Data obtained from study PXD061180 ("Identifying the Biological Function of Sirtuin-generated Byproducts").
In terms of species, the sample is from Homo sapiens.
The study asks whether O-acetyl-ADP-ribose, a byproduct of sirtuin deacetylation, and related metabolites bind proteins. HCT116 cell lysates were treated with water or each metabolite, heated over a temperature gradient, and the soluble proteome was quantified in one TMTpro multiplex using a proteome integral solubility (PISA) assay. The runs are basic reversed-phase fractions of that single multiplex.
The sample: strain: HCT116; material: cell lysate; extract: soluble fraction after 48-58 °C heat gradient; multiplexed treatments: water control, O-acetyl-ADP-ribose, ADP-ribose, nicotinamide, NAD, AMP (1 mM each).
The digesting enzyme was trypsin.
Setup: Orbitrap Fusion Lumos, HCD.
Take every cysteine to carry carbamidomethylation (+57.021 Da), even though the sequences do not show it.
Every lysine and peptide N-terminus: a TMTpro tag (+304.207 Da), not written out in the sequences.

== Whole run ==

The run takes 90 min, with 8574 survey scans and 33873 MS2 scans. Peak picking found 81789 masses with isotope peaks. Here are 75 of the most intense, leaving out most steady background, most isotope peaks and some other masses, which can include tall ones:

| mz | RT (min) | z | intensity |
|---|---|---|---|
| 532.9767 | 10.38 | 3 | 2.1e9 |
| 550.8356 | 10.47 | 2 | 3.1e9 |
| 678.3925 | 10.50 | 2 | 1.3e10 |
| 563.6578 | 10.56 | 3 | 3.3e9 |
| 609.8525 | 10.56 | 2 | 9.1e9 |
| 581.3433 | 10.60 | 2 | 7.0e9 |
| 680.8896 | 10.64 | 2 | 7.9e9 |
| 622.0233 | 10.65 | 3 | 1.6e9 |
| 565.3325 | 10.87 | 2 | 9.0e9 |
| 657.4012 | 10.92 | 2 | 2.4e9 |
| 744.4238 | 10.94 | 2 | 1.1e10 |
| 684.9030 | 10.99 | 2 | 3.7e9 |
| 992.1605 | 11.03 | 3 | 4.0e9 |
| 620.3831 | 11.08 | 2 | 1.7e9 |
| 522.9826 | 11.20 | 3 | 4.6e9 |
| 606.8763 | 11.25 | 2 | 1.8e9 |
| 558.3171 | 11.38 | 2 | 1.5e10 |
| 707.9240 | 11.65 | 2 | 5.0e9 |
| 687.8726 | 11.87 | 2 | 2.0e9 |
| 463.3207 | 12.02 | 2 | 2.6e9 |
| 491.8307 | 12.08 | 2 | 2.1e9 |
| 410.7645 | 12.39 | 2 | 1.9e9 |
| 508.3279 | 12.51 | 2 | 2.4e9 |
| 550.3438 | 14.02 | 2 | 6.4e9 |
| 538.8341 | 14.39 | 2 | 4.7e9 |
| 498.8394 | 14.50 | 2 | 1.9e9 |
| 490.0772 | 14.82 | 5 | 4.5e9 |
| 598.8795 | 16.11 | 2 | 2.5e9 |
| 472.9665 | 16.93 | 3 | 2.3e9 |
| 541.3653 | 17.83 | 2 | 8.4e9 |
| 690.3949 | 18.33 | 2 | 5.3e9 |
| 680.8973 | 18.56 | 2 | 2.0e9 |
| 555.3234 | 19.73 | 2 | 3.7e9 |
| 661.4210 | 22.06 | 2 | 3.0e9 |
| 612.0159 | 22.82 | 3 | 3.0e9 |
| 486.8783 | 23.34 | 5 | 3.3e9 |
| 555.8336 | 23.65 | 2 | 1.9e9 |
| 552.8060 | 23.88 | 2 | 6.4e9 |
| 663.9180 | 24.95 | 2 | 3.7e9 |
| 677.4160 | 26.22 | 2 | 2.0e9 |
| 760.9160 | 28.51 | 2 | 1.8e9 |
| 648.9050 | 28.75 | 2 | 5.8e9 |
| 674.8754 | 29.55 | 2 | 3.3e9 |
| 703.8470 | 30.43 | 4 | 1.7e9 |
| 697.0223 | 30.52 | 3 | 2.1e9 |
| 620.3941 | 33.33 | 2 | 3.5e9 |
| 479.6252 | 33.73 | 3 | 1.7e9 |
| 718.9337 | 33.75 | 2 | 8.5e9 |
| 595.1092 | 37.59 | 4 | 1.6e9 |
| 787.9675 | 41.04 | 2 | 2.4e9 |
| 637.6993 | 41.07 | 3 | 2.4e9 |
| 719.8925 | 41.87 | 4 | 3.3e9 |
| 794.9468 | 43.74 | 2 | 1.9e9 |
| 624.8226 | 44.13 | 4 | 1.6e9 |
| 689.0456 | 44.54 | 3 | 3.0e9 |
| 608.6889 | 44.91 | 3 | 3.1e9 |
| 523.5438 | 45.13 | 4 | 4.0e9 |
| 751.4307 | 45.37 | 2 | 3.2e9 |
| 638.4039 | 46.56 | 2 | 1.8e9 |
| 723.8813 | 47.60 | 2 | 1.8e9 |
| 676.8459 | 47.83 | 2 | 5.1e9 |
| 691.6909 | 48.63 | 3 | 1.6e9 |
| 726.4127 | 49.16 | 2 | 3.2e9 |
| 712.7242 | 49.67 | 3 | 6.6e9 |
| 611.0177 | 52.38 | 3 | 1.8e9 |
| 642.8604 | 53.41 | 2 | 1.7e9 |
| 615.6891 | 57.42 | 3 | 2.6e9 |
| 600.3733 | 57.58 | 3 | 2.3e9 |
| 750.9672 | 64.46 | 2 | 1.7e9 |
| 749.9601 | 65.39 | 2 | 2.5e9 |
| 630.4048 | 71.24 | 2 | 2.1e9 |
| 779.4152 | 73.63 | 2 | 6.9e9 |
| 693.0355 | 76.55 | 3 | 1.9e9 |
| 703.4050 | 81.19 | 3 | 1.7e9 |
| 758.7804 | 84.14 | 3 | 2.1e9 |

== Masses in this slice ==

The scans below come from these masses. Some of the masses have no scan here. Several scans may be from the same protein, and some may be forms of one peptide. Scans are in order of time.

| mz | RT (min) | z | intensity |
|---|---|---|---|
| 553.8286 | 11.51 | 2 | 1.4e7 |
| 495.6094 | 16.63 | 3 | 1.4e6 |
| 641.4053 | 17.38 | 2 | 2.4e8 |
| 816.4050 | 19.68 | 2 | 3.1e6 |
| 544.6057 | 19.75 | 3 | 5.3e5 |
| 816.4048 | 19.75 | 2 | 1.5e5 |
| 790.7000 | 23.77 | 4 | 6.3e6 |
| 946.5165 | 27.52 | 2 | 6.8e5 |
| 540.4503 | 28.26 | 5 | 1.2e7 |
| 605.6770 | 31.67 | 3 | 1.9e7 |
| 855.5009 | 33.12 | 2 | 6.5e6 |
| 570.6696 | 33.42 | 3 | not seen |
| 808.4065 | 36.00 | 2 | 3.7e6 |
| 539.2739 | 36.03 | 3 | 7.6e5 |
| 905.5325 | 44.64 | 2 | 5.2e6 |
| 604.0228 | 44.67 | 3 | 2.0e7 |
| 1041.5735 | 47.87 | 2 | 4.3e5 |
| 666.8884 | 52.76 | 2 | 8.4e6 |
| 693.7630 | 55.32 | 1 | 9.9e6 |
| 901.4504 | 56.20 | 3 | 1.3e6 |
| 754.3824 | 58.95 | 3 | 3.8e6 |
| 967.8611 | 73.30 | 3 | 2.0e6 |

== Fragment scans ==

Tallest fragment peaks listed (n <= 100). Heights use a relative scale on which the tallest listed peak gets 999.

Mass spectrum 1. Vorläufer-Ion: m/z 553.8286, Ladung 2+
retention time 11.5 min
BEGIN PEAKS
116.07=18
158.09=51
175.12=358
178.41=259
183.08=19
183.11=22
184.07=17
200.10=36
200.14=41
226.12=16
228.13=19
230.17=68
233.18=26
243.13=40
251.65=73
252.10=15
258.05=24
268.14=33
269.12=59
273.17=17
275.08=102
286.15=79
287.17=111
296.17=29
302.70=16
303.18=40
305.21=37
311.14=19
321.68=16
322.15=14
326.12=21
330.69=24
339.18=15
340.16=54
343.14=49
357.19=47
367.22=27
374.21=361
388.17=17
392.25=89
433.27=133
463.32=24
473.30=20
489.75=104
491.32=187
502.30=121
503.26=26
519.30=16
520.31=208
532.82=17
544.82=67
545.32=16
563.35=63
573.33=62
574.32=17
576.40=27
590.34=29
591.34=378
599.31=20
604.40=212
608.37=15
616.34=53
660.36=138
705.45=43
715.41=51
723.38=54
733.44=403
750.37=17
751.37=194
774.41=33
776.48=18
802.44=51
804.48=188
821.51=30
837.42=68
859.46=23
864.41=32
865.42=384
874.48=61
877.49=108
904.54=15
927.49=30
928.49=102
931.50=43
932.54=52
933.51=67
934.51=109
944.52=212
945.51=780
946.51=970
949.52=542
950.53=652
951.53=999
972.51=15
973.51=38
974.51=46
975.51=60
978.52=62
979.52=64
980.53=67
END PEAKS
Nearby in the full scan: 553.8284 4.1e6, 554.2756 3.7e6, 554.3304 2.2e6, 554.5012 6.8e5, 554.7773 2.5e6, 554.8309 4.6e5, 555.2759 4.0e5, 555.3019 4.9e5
Annotation:
  175.12 y1+
  303.18 y2+
  374.21 y3+
  503.26 y4+
  616.34 y5+
  715.41 y6+
  392.25 b1+
  491.32 b2+
  604.40 b3+
  733.44 b4+
  804.48 b5+
  932.54 b6+
  158.09 y1-NH3+
  286.15 y2-NH3+
  357.19 y3-NH3+
  599.31 y5-NH3+
  473.30 b2-H2O+
  463.32 a2+
  576.40 a3+
  705.45 a4+
  776.48 a5+
  904.54 a6+
  544.82 prec-H2O++
  545.32 prec-NH3++
  305.21 intact tag
Possible identities:
1. SVLEAQR: 0.99

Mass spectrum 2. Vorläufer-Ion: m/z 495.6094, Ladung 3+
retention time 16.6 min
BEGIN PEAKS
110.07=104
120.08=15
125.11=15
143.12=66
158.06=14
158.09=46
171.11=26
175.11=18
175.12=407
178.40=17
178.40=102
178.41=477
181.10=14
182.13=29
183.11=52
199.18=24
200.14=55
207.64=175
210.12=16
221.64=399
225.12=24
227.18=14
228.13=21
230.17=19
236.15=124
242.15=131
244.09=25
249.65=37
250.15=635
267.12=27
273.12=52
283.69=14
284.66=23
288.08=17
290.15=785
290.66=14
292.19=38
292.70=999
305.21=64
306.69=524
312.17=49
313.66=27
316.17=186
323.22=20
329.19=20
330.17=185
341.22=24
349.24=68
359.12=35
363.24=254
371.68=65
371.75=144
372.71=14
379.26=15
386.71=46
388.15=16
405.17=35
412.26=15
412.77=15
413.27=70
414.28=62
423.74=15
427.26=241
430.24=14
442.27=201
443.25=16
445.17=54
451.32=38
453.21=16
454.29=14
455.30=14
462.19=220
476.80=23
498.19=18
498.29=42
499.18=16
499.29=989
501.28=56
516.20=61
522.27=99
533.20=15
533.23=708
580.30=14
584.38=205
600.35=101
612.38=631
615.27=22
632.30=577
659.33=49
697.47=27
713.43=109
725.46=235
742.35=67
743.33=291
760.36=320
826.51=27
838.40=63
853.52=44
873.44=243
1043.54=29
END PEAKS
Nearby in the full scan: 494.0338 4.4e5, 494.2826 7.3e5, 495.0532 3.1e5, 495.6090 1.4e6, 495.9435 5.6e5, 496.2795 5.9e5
Annotation:
  175.12 y1+
  290.15 y2+
  405.17 y3+
  462.19 y4+
  533.23 y5+
  267.12 y5++
  632.30 y6+
  760.36 y7+
  873.44 y8+
  1043.54 y10+
  442.27 b1+
  221.64 b1++
  499.29 b2+
  250.15 b2++
  612.38 b3+
  306.69 b3++
  725.46 b4+
  363.24 b4++
  853.52 b5+
  427.26 b5++
  476.80 b6++
  158.09 y1-NH3+
  273.12 y2-NH3+
  388.15 y3-NH3+
  445.17 y4-NH3+
  516.20 y5-NH3+
  615.27 y6-NH3+
  742.35 y7-H2O+
  743.33 y7-NH3+
  371.68 y7-H2O++
  414.28 a1+
  584.38 a3+
  697.47 a4+
  143.12 int GI-CO
  171.11 int GI
  199.18 int IL-CO
  200.14 int QV-CO
  227.18 int IL
  228.13 int QV
  242.15 int LQ
  244.09 int AGD
  288.08 int GDD
  341.22 int LQV
  359.12 int AGDD
  412.26 int GILQ
  110.07 H immonium
  305.21 intact tag
Possible identities:
1. HGILQVAGDDR: 0.99

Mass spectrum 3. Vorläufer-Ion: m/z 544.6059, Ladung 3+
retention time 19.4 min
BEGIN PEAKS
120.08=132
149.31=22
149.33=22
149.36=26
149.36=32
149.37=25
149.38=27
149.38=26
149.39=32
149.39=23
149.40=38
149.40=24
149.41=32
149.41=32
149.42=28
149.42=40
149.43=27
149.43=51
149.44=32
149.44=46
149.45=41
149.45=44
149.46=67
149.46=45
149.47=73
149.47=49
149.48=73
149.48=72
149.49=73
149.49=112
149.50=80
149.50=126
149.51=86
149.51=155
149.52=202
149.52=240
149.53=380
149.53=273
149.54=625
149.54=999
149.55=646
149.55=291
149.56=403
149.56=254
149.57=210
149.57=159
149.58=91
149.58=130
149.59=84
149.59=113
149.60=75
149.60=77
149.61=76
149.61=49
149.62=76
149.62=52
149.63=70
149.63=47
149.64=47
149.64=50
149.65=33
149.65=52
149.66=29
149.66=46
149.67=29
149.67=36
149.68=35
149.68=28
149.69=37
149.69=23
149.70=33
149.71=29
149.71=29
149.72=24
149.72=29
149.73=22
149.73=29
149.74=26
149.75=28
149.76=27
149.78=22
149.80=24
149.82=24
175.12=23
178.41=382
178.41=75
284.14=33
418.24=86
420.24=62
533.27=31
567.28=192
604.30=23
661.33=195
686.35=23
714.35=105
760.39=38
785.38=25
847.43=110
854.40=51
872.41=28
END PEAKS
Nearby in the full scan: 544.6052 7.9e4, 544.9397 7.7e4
Annotation:
  175.12 y1+
  418.24 y4+
  533.27 y5+
  604.30 y6+
  661.33 y7+
  760.39 y8+
  847.43 y9+
  420.24 b1+
  567.28 b2+
  714.35 b3+
  785.38 b4+
  872.41 b5+
  854.40 b5-H2O+
  686.35 a3+
  120.08 F immonium
Possible identities:
1. DM(ox)FASVGADGSVR: 0.90

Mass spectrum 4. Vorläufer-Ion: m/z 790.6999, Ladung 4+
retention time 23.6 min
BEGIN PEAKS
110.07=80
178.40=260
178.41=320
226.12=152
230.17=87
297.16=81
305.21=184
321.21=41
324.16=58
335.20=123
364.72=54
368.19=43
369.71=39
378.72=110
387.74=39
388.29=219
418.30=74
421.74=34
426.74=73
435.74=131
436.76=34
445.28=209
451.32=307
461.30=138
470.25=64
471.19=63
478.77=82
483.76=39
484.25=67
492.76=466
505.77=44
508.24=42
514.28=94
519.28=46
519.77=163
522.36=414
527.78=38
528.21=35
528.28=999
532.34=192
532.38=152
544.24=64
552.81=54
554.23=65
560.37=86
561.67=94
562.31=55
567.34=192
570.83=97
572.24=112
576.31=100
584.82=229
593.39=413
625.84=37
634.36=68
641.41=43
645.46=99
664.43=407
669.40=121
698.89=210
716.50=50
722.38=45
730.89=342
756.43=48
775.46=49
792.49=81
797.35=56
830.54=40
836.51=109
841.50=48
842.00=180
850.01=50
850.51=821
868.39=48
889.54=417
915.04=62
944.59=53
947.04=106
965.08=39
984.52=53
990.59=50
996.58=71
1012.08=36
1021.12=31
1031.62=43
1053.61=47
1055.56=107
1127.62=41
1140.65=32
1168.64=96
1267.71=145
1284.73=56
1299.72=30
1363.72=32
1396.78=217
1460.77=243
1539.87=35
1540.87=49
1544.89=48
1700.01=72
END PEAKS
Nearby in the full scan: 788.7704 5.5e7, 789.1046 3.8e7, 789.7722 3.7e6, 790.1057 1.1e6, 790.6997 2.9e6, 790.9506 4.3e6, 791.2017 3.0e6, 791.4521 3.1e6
Annotation:
  451.32 y1+
  522.36 y2+
  593.39 y3+
  664.43 y4+
  792.49 y5+
  889.54 y6+
  445.28 y6++
  990.59 y7+
  1363.72 y10+
  1460.77 y11+
  730.89 y11++
  947.04 y12++
  996.58 y13++
  418.30 b1+
  532.34 b2+
  669.40 b3+
  335.20 b3++
  756.43 b4+
  378.72 b4++
  435.74 b5++
  984.52 b6+
  492.76 b6++
  1055.56 b7+
  528.28 b7++
  1168.64 b8+
  584.82 b8++
  1267.71 b9+
  634.36 b9++
  1700.01 b10+
  850.51 b10++
  567.34 b10+++
  1012.08 b13++
  775.46 y5-NH3+
  436.76 y6-NH3++
  1299.72 y10-CH4SO+
  1396.78 y11-CH4SO+
  698.89 y11-CH4SO++
  722.38 y11-NH3++
  915.04 y12-CH4SO++
  369.71 b4-H2O++
  426.74 b5-H2O++
  483.76 b6-H2O++
  484.25 b6-NH3++
  519.28 b7-H2O++
  519.77 b7-NH3++
  576.31 b8-NH3++
  625.84 b9-NH3++
  841.50 b10-H2O++
  842.00 b10-NH3++
  1127.62 b15-NH3++
  641.41 a3+
  1140.65 a8+
  226.12 int PQ
  297.16 int PQA
  324.16 int PPE
  368.19 int PQAA
  471.19 int PPEM(ox)
  532.38 int VK
  572.24 int PPEM(ox)T
  645.46 int IVK
  716.50 int AIVK
  110.07 H immonium
  305.21 intact tag
Possible identities:
1. INHSNNAIVKPPEM(ox)TPQAAAK: 0.99

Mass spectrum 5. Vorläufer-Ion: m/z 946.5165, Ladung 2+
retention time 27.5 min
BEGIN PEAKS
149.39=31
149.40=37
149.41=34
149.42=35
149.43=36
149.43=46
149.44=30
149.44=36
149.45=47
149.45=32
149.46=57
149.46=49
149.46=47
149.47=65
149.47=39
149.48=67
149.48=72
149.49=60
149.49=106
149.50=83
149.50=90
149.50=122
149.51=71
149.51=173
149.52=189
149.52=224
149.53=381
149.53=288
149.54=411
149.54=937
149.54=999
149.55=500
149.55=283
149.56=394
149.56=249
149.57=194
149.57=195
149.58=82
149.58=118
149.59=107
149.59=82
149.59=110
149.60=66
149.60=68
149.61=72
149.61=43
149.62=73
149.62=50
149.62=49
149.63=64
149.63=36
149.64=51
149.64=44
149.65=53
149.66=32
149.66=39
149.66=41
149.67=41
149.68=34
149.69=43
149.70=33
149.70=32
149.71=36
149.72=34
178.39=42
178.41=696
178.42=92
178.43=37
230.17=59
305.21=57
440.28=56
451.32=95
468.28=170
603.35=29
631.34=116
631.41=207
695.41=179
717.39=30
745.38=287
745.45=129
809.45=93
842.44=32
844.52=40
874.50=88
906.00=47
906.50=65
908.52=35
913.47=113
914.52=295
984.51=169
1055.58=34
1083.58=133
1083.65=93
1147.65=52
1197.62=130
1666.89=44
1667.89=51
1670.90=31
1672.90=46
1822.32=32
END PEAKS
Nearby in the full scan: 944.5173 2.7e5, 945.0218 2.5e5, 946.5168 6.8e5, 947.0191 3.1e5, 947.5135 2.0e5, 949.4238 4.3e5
Annotation:
  451.32 y1+
  695.41 y3+
  809.45 y4+
  908.52 y5+
  1147.65 y8+
  468.28 b1+
  631.34 b2+
  745.38 b3+
  842.44 b4+
  913.47 b5+
  984.51 b6+
  1083.58 b7+
  1197.62 b8+
  631.41 y3-CH4SO+
  745.45 y4-CH4SO+
  844.52 y5-CH4SO+
  1083.65 y8-CH4SO+
  440.28 a1+
  603.35 a2+
  717.39 a3+
  1055.58 a7+
  914.52 prec-CH4SO++
  305.21 intact tag
Possible identities:
1. YYNPAAVNPM(ox)K: 0.90

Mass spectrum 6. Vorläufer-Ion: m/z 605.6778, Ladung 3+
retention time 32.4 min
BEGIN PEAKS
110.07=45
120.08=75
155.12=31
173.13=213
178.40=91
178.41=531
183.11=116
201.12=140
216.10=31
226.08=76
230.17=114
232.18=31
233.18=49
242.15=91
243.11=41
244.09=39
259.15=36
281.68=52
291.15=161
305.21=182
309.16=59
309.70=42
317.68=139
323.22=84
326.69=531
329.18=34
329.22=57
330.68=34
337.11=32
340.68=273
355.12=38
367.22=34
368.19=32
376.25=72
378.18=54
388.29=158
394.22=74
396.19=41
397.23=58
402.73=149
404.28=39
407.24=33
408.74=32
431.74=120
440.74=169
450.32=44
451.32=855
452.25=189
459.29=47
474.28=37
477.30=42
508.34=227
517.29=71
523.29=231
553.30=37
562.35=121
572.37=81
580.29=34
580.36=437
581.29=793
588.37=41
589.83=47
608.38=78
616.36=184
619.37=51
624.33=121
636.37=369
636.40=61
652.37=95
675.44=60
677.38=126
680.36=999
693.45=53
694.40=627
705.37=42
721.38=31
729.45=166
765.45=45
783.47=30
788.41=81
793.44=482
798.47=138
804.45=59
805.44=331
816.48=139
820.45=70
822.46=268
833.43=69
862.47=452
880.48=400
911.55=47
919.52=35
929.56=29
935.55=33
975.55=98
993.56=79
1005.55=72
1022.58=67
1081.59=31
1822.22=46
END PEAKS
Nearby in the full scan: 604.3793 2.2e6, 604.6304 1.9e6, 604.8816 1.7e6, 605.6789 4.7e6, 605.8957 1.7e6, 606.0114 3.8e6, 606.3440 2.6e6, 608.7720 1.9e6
Annotation:
  451.32 y1+
  580.36 y2+
  694.40 y3+
  822.46 y4+
  935.55 y5+
  1022.58 y6+
  452.25 b1+
  581.29 b2+
  680.36 b3+
  793.44 b4+
  880.48 b5+
  993.56 b6+
  562.35 y2-H2O+
  281.68 y2-H2O++
  677.38 y3-NH3+
  804.45 y4-H2O+
  805.44 y4-NH3+
  402.73 y4-H2O++
  1005.55 y6-NH3+
  517.29 b2-CH4SO+
  616.36 b3-CH4SO+
  729.45 b4-CH4SO+
  816.48 b5-CH4SO+
  862.47 b5-H2O+
  929.56 b6-CH4SO+
  975.55 b6-H2O+
  553.30 a2+
  652.37 a3+
  765.45 a4+
  173.13 int IS-CO
  183.11 int IS-H2O
  201.12 int IS
  216.10 int NE-CO
  226.08 int NE-H2O
  242.15 int LQ
  243.11 int QN
  244.09 int NE
  329.18 int SLQ
  305.21 intact tag
Possible identities:
1. M(ox)EVISLQNEK: 0.99

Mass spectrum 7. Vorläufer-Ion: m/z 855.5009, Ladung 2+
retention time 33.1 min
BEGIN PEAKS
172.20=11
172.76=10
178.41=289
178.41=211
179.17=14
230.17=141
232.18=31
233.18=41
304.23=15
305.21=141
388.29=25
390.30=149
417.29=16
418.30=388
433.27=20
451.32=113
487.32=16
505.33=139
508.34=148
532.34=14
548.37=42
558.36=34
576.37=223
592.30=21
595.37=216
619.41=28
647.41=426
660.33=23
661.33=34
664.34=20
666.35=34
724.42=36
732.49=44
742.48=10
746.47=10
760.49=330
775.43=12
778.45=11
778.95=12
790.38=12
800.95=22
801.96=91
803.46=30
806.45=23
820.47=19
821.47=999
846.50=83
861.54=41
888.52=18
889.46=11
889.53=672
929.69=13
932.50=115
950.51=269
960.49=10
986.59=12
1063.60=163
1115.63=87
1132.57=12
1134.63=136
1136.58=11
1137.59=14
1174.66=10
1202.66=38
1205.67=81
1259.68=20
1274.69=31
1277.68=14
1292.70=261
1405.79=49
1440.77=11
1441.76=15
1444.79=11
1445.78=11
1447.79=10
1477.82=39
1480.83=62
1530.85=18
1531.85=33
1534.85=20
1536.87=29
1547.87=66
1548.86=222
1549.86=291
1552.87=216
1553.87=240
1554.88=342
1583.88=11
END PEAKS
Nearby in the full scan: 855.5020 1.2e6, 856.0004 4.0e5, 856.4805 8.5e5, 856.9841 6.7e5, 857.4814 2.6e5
Annotation:
  451.32 y1+
  508.34 y2+
  595.37 y3+
  724.42 y4+
  821.47 y5+
  950.51 y6+
  1063.60 y7+
  1134.63 y8+
  1205.67 y9+
  1292.70 y10+
  418.30 b1+
  505.33 b2+
  576.37 b3+
  647.41 b4+
  760.49 b5+
  889.53 b6+
  986.59 b7+
  1115.63 b8+
  1202.66 b9+
  1259.68 b10+
  803.46 y5-H2O+
  932.50 y6-H2O+
  1274.69 y10-H2O+
  487.32 b2-H2O+
  558.36 b3-H2O+
  742.48 b5-H2O+
  390.30 a1+
  548.37 a3+
  619.41 a4+
  732.49 a5+
  861.54 a6+
  1174.66 a9+
  846.50 prec-H2O++
  305.21 intact tag
Possible identities:
1. ISAAIEPESGK: 0.99

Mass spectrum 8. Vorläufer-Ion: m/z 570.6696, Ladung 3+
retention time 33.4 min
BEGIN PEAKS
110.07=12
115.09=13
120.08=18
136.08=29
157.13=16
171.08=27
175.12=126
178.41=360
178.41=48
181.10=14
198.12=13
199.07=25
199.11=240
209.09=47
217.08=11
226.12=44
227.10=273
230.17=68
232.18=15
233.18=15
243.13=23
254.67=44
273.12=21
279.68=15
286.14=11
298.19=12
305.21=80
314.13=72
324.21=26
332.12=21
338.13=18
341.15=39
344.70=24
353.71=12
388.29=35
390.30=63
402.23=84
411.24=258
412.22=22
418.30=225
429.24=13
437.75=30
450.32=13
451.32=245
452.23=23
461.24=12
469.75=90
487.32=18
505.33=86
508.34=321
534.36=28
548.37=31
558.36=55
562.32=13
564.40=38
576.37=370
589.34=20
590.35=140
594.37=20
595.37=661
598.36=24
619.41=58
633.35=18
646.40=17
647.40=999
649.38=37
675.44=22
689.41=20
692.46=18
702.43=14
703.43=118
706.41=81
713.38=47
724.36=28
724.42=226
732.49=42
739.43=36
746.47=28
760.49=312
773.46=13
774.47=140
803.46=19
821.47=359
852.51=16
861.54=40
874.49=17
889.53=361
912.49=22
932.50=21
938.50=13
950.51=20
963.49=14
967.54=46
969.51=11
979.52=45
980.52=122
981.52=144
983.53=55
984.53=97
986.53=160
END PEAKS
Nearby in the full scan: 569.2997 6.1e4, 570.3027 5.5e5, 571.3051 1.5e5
Same neutral mass as scan 7, in a different charge state and at about the same time. The peaks in common include that scan's b5+, b6+, y1+, y2+, y3+, y4+, y5+ and y6+.
Annotation:
  451.32 y1+
  508.34 y2+
  254.67 y2++
  595.37 y3+
  298.19 y3++
  724.42 y4+
  821.47 y5+
  411.24 y5++
  950.51 y6+
  418.30 b1+
  505.33 b2+
  576.37 b3+
  647.40 b4+
  760.49 b5+
  889.53 b6+
  706.41 y4-H2O+
  353.71 y4-H2O++
  803.46 y5-H2O+
  402.23 y5-H2O++
  932.50 y6-H2O+
  487.32 b2-H2O+
  558.36 b3-H2O+
  390.30 a1+
  548.37 a3+
  619.41 a4+
  732.49 a5+
  861.54 a6+
  199.07 int ES-H2O
  199.11 int EP-CO
  209.09 int EP-H2O
  217.08 int ES
  227.10 int EP
  243.13 int IE
  314.13 int PES
  305.21 intact tag
Possible identities:
1. ISAAIEPESGK: 0.99

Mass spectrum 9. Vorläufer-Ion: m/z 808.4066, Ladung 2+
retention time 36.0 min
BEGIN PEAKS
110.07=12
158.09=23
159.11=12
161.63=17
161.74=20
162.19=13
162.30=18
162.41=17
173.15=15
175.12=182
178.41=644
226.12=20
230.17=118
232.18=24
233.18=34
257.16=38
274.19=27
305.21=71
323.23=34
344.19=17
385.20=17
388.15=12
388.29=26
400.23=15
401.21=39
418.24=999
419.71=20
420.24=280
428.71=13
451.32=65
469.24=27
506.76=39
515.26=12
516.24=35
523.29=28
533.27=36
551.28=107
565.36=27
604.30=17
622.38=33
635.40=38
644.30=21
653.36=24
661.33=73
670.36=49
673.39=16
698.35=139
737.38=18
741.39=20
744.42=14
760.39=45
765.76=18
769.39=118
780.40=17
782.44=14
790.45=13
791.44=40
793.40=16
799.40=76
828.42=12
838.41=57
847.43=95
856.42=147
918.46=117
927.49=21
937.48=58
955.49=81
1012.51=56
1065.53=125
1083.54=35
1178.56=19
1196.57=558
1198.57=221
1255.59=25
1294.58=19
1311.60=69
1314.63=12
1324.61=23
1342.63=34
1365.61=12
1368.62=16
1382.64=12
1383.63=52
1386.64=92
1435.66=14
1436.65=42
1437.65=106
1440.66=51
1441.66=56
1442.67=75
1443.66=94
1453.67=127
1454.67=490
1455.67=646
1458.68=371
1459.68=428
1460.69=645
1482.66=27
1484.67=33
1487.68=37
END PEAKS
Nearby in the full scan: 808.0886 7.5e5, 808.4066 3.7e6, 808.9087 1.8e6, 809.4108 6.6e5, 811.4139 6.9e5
Against scan 3, the neutral mass is about 16.00 Da lighter. Shared peaks include scan 3's b1+, y1+, y4+, y5+, y6+, y7+, y8+ and y9+. Shifted by that mass: scan 3's b2+ to 551.28, b3+ to 698.35, b4+ to 769.39, b5+ to 856.42.
Annotation:
  175.12 y1+
  274.19 y2+
  418.24 y4+
  533.27 y5+
  604.30 y6+
  661.33 y7+
  760.39 y8+
  847.43 y9+
  918.46 y10+
  1065.53 y11+
  1196.57 y12+
  420.24 b1+
  551.28 b2+
  698.35 b3+
  769.39 b4+
  856.42 b5+
  955.49 b6+
  1012.51 b7+
  1083.54 b8+
  1198.57 b9+
  1255.59 b10+
  1342.63 b11+
  158.09 y1-NH3+
  257.16 y2-NH3+
  344.19 y3-NH3+
  400.23 y4-H2O+
  401.21 y4-NH3+
  515.26 y5-H2O+
  516.24 y5-NH3+
  644.30 y7-NH3+
  1178.56 y12-H2O+
  838.41 b5-H2O+
  937.48 b6-H2O+
  1324.61 b11-H2O+
  523.29 a2+
  670.36 a3+
  741.39 a4+
  828.42 a5+
  927.49 a6+
  1314.63 a11+
  799.40 prec-H2O++
  305.21 intact tag
Possible identities:
1. DMFASVGADGSVR: 0.99

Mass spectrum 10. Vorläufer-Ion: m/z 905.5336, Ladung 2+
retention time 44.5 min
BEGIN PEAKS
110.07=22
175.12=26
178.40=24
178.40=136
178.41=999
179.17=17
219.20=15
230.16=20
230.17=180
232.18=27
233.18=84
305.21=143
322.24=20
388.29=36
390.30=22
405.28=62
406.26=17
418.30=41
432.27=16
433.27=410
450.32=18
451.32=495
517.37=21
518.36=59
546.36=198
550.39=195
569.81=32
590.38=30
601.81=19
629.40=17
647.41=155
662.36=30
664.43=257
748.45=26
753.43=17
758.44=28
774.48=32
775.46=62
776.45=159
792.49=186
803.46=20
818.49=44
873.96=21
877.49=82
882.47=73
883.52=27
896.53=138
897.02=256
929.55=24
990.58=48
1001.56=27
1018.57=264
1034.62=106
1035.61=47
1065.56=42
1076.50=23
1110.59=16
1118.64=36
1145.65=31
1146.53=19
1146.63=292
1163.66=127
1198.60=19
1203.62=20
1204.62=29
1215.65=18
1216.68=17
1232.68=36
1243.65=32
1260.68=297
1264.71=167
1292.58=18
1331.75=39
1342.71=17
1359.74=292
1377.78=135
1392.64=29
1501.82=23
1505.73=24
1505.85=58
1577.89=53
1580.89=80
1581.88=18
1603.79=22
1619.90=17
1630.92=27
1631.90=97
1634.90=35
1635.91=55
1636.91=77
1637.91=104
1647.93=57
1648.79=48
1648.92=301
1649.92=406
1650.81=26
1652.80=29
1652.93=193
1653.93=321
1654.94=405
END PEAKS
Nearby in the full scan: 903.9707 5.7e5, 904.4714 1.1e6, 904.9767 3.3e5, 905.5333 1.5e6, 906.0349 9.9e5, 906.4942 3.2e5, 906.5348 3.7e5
Annotation:
  451.32 y1+
  550.39 y2+
  664.43 y3+
  792.49 y4+
  1034.62 y6+
  1163.66 y7+
  1264.71 y8+
  1377.78 y9+
  433.27 b1+
  546.36 b2+
  647.41 b3+
  776.45 b4+
  1018.57 b6+
  1146.63 b7+
  1260.68 b8+
  1359.74 b9+
  774.48 y4-H2O+
  775.46 y4-NH3+
  1145.65 y7-H2O+
  629.40 b3-H2O+
  758.44 b4-H2O+
  1001.56 b6-NH3+
  1243.65 b8-NH3+
  1342.71 b9-NH3+
  405.28 a1+
  518.36 a2+
  748.45 a4+
  990.58 a6+
  1118.64 a7+
  1232.68 a8+
  1331.75 a9+
  896.53 prec-H2O++
  897.02 prec-NH3++
  305.21 intact tag
Possible identities:
1. QLTEELQNVK: 0.99

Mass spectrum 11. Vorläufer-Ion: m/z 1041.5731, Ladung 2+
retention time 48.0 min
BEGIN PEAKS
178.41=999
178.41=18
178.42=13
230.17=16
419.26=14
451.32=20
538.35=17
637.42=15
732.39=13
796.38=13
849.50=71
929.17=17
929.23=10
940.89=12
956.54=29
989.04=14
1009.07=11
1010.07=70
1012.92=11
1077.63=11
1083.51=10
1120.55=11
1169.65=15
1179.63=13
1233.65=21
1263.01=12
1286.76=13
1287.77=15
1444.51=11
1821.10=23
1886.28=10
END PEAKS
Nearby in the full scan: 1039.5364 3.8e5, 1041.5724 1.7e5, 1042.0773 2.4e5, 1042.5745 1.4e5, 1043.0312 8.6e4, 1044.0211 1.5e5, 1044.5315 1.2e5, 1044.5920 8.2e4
Annotation:
  451.32 y1+
  538.35 y2+
  637.42 y3+
  849.50 y5+
  1286.76 y9+
  419.26 b1+
  796.38 b4+
  1120.55 b7+
  1233.65 b8+
  732.39 b4-CH4SO+
  1169.65 b8-CH4SO+
  1287.77 y9+ 13C
Possible identities:
1. NTM(ox)EPLNIPDVSK: 0.90

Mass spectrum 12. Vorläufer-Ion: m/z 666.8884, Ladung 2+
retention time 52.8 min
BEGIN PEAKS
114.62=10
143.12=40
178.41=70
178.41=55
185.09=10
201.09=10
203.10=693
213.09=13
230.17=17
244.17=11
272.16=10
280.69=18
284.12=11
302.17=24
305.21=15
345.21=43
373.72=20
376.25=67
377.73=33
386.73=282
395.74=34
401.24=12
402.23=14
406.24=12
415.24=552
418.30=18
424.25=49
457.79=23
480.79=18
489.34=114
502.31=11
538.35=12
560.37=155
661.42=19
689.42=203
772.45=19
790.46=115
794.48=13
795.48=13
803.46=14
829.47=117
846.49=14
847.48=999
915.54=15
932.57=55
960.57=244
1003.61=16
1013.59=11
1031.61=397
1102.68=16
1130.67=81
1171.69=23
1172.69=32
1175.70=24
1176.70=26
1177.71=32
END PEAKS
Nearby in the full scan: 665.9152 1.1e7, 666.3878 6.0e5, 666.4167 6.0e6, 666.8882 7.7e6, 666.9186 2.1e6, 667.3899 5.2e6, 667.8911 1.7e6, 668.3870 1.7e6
Annotation:
  203.10 y2+
  302.17 y3+
  376.25 b1+
  489.34 b2+
  560.37 b3+
  689.42 b4+
  790.46 b5+
  847.48 b6+
  960.57 b7+
  1031.61 b8+
  1130.67 b9+
  185.09 y2-H2O+
  772.45 b5-H2O+
  829.47 b6-H2O+
  1013.59 b8-H2O+
  661.42 a4+
  932.57 a7+
  1003.61 a8+
  1102.68 a9+
  201.09 int AE
  272.16 int TGI
  305.21 intact tag
Possible identities:
1. ALAETGIAVPS: 0.99

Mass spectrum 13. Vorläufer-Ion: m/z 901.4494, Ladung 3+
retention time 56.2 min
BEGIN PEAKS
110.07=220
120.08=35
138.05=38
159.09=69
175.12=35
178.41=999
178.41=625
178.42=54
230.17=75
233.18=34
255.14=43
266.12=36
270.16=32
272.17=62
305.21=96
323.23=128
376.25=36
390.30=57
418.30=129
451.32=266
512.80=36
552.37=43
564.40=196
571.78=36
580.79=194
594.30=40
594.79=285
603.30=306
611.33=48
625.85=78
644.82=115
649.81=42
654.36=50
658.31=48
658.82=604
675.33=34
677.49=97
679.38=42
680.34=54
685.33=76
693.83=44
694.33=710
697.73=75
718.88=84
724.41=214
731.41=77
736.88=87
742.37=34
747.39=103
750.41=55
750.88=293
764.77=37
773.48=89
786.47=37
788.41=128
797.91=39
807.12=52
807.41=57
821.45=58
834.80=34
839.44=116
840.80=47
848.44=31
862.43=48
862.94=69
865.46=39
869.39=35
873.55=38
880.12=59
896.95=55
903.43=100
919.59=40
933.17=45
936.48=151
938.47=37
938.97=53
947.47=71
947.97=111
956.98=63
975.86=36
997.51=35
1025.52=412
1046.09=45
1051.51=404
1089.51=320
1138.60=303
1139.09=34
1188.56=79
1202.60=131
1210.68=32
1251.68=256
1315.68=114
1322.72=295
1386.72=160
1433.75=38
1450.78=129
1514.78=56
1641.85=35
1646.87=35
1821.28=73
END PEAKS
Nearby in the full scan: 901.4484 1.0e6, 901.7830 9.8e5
Annotation:
  175.12 y1+
  272.17 y2+
  675.33 y5+
  788.41 y6+
  903.43 y7+
  1089.51 y8+
  1202.60 y9+
  1315.68 y10+
  1386.72 y11+
  1514.78 y12+
  418.30 b1+
  679.38 b3+
  750.41 b4+
  821.45 b5+
  936.48 b6+
  1051.51 b7+
  1188.56 b8+
  594.79 b8++
  658.82 b9++
  694.33 b10++
  750.88 b11++
  807.41 b12++
  255.14 y2-NH3+
  611.33 y5-CH4SO+
  724.41 y6-CH4SO+
  839.44 y7-CH4SO+
  1025.52 y8-CH4SO+
  1138.60 y9-CH4SO+
  1251.68 y10-CH4SO+
  1322.72 y11-CH4SO+
  1450.78 y12-CH4SO+
  649.81 b9-H2O++
  685.33 b10-H2O++
  742.37 b11-NH3++
  390.30 a1+
  880.12 prec-CH4SO+++
  110.07 H immonium
  159.09 W immonium
  305.21 intact tag
Possible identities:
1. ICTAADDHQALIWDIQQM(ox)PR: 0.99

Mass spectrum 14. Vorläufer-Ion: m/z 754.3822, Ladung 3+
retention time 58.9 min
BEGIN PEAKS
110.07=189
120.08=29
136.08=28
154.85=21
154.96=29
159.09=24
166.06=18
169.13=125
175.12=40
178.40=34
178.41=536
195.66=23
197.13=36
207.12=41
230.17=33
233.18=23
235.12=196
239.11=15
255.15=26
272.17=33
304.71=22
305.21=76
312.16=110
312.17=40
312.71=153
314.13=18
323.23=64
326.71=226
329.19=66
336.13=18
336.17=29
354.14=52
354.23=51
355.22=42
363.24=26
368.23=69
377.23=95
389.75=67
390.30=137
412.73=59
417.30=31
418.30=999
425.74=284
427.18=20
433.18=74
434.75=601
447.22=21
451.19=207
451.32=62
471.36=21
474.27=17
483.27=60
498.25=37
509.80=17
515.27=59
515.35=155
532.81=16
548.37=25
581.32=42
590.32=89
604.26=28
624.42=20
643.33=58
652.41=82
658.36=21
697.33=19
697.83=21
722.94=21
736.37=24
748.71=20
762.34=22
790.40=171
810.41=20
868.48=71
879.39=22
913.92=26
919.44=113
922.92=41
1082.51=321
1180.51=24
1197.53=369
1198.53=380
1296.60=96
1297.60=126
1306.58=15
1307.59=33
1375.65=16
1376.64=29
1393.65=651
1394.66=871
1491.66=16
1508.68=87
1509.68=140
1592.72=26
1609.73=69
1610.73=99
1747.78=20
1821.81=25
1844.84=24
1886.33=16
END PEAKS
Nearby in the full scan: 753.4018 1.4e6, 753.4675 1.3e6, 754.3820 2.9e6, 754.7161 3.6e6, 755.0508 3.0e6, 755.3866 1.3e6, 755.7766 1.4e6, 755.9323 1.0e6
Annotation:
  175.12 y1+
  272.17 y2+
  329.19 y3+
  515.27 y4+
  643.33 y5+
  790.40 y6+
  919.44 y7+
  1082.51 y8+
  1197.53 y9+
  1296.60 y10+
  1393.65 y11+
  697.33 y11++
  1508.68 y12+
  1609.73 y13+
  418.30 b1+
  515.35 b2+
  652.41 b3+
  326.71 b3++
  377.23 b4++
  868.48 b5+
  434.75 b5++
  483.27 b6++
  532.81 b7++
  590.32 b8++
  736.37 b10++
  255.15 y2-NH3+
  312.17 y3-NH3+
  498.25 y4-NH3+
  1180.51 y9-NH3+
  1375.65 y11-H2O+
  1491.66 y12-NH3+
  368.23 b4-H2O++
  425.74 b5-H2O++
  474.27 b6-H2O++
  581.32 b8-H2O++
  390.30 a1+
  624.42 a3+
  748.71 prec-NH3+++
  169.13 int PV-CO
  197.13 int PV
  207.12 int PH-CO
  235.12 int PH
  239.11 int HT
  312.16 int DPV
  314.13 int TDP
  336.13 int HTD-H2O
  336.17 int PHT
  354.14 int HTD
  427.18 int DPVD
  451.19 int PHTD
  604.26 int PVDYE
  110.07 H immonium
  120.08 F immonium
  136.08 Y immonium
  159.09 W immonium
  305.21 intact tag
  697.83 y11++ 13C
  1198.53 y9+ 13C
  1297.60 y10+ 13C
  1394.66 y11+ 13C
  1509.68 y12+ 13C
  1610.73 y13+ 13C
Possible identities:
1. IPHTDPVDYEFQWGPR: 0.99

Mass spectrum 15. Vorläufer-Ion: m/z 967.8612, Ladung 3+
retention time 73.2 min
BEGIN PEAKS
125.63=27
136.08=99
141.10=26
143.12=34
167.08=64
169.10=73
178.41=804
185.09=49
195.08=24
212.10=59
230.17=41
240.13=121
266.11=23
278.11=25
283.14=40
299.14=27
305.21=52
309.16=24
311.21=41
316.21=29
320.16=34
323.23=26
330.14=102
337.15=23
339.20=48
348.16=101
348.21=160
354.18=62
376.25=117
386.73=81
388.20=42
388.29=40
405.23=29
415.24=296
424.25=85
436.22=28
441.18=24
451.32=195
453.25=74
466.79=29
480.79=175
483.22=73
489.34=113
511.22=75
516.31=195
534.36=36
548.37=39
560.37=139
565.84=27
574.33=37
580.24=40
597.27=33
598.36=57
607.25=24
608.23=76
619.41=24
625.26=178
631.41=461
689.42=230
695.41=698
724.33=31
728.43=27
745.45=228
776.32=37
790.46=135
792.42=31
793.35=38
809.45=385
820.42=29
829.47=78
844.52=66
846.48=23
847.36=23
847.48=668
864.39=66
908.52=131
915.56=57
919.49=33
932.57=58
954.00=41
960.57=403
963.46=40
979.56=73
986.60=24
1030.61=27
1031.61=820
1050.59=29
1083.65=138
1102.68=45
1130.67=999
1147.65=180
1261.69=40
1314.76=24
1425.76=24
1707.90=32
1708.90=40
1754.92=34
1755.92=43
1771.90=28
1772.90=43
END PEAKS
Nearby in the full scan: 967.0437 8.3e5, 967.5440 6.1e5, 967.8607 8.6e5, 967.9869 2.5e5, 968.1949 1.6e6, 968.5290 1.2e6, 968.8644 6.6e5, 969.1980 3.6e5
Relative to scan 5, this peptide measures about 1009.54 Da heavier. Recurring here: that scan's y1+, y3+, y4+, y5+ and y8+. Moved by the same mass: that scan's b3+ to 1754.92 (b14+ here).
Annotation:
  451.32 y1+
  598.36 y2+
  695.41 y3+
  348.21 y3++
  809.45 y4+
  405.23 y4++
  908.52 y5+
  979.56 y6+
  1050.59 y7+
  1147.65 y8+
  574.33 y8++
  1261.69 y9+
  1771.90 y13+
  376.25 b1+
  489.34 b2+
  560.37 b3+
  689.42 b4+
  790.46 b5+
  847.48 b6+
  960.57 b7+
  1031.61 b8+
  1130.67 b9+
  1314.76 b11+
  1754.92 b14+
  534.36 y2-CH4SO+
  631.41 y3-CH4SO+
  316.21 y3-CH4SO++
  745.45 y4-CH4SO+
  792.42 y4-NH3+
  844.52 y5-CH4SO+
  915.56 y6-CH4SO+
  986.60 y7-CH4SO+
  1083.65 y8-CH4SO+
  1707.90 y13-CH4SO+
  829.47 b6-H2O+
  932.57 a7+
  1102.68 a9+
  141.10 int PA-CO
  167.08 int PS-H2O
  169.10 int PA
  185.09 int PS
  212.10 int NP
  240.13 int PAA
  278.11 int YN
  283.14 int NPA
  330.14 int PSY-H2O
  339.20 int PAAV
  348.16 int PSY
  354.18 int NPAA
  441.18 int YYN
  453.25 int PAAVN
  511.22 int PSYY
  625.26 int PSYYN
  136.08 Y immonium
  305.21 intact tag
  1708.90 y13-CH4SO+ 13C
  1755.92 b14+ 13C
  1772.90 y13+ 13C
Possible identities:
1. ALAETGIAVPSYYNPAAVNPM(ox)K: 0.99

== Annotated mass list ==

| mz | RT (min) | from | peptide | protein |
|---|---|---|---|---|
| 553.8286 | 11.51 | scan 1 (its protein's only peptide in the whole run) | SVLEAQR | TOLLIP (rests on one peptide) |
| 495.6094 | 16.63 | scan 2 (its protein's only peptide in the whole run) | HGILQVAGDDR | ARHGAP8 (rests on one peptide) |
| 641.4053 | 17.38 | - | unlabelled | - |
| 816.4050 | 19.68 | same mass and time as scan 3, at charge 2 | DM(ox)FASVGADGSVR | DCAF7 |
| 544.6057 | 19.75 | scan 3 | DM(ox)FASVGADGSVR | DCAF7 |
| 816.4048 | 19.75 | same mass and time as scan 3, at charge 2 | DM(ox)FASVGADGSVR | DCAF7 |
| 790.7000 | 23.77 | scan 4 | INHSNNAIVKPPEM(ox)TPQAAAK | SREK1 (or a close relative) |
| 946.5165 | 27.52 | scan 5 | YYNPAAVNPM(ox)K | RSRC2 |
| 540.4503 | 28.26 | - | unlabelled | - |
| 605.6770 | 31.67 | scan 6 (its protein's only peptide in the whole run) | M(ox)EVISLQNEK | RAD50 (rests on one peptide) |
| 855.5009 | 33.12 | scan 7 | ISAAIEPESGK | SREK1 (or a close relative) |
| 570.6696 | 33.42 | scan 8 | ISAAIEPESGK | SREK1 (or a close relative) |
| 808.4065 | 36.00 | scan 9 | DMFASVGADGSVR | DCAF7 |
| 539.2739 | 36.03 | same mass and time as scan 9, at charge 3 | DMFASVGADGSVR | DCAF7 |
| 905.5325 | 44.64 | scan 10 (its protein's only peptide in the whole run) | QLTEELQNVK | STXBP4 (rests on one peptide) |
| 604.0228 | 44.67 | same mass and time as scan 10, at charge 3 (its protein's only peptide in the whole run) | QLTEELQNVK | STXBP4 (rests on one peptide) |
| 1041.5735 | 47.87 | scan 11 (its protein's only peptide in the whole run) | NTM(ox)EPLNIPDVSK | PDE5A (rests on one peptide) |
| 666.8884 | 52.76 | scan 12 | ALAETGIAVPS | RSRC2 |
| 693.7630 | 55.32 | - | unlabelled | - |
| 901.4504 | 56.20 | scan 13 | ICTAADDHQALIWDIQQM(ox)PR | DCAF7 |
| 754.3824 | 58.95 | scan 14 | IPHTDPVDYEFQWGPR | NSMCE3 |
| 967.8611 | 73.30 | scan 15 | ALAETGIAVPSYYNPAAVNPM(ox)K | RSRC2 |

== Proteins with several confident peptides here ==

- Scans 3, 9 and 13: 2 peptides of DDB1- and CUL4-associated factor 7 (DCAF7, P61962). These scans cover residues 190-202 and 282-301 of its 342 residues.
- Scans 4, 7 and 8: 2 peptides of Isoform 2 of Splicing regulatory glutamine/lysine-rich protein 1 (SREK1, Q8WXA9-2). These scans cover residues 253-273 and 289-299 of its 624 residues. Each could also come from a close relative.
- Scans 5, 12 and 15: 3 peptides of Arginine/serine-rich coiled-coil protein 2 (RSRC2, Q7L4I2). These scans cover residues 306-327 of its 434 residues.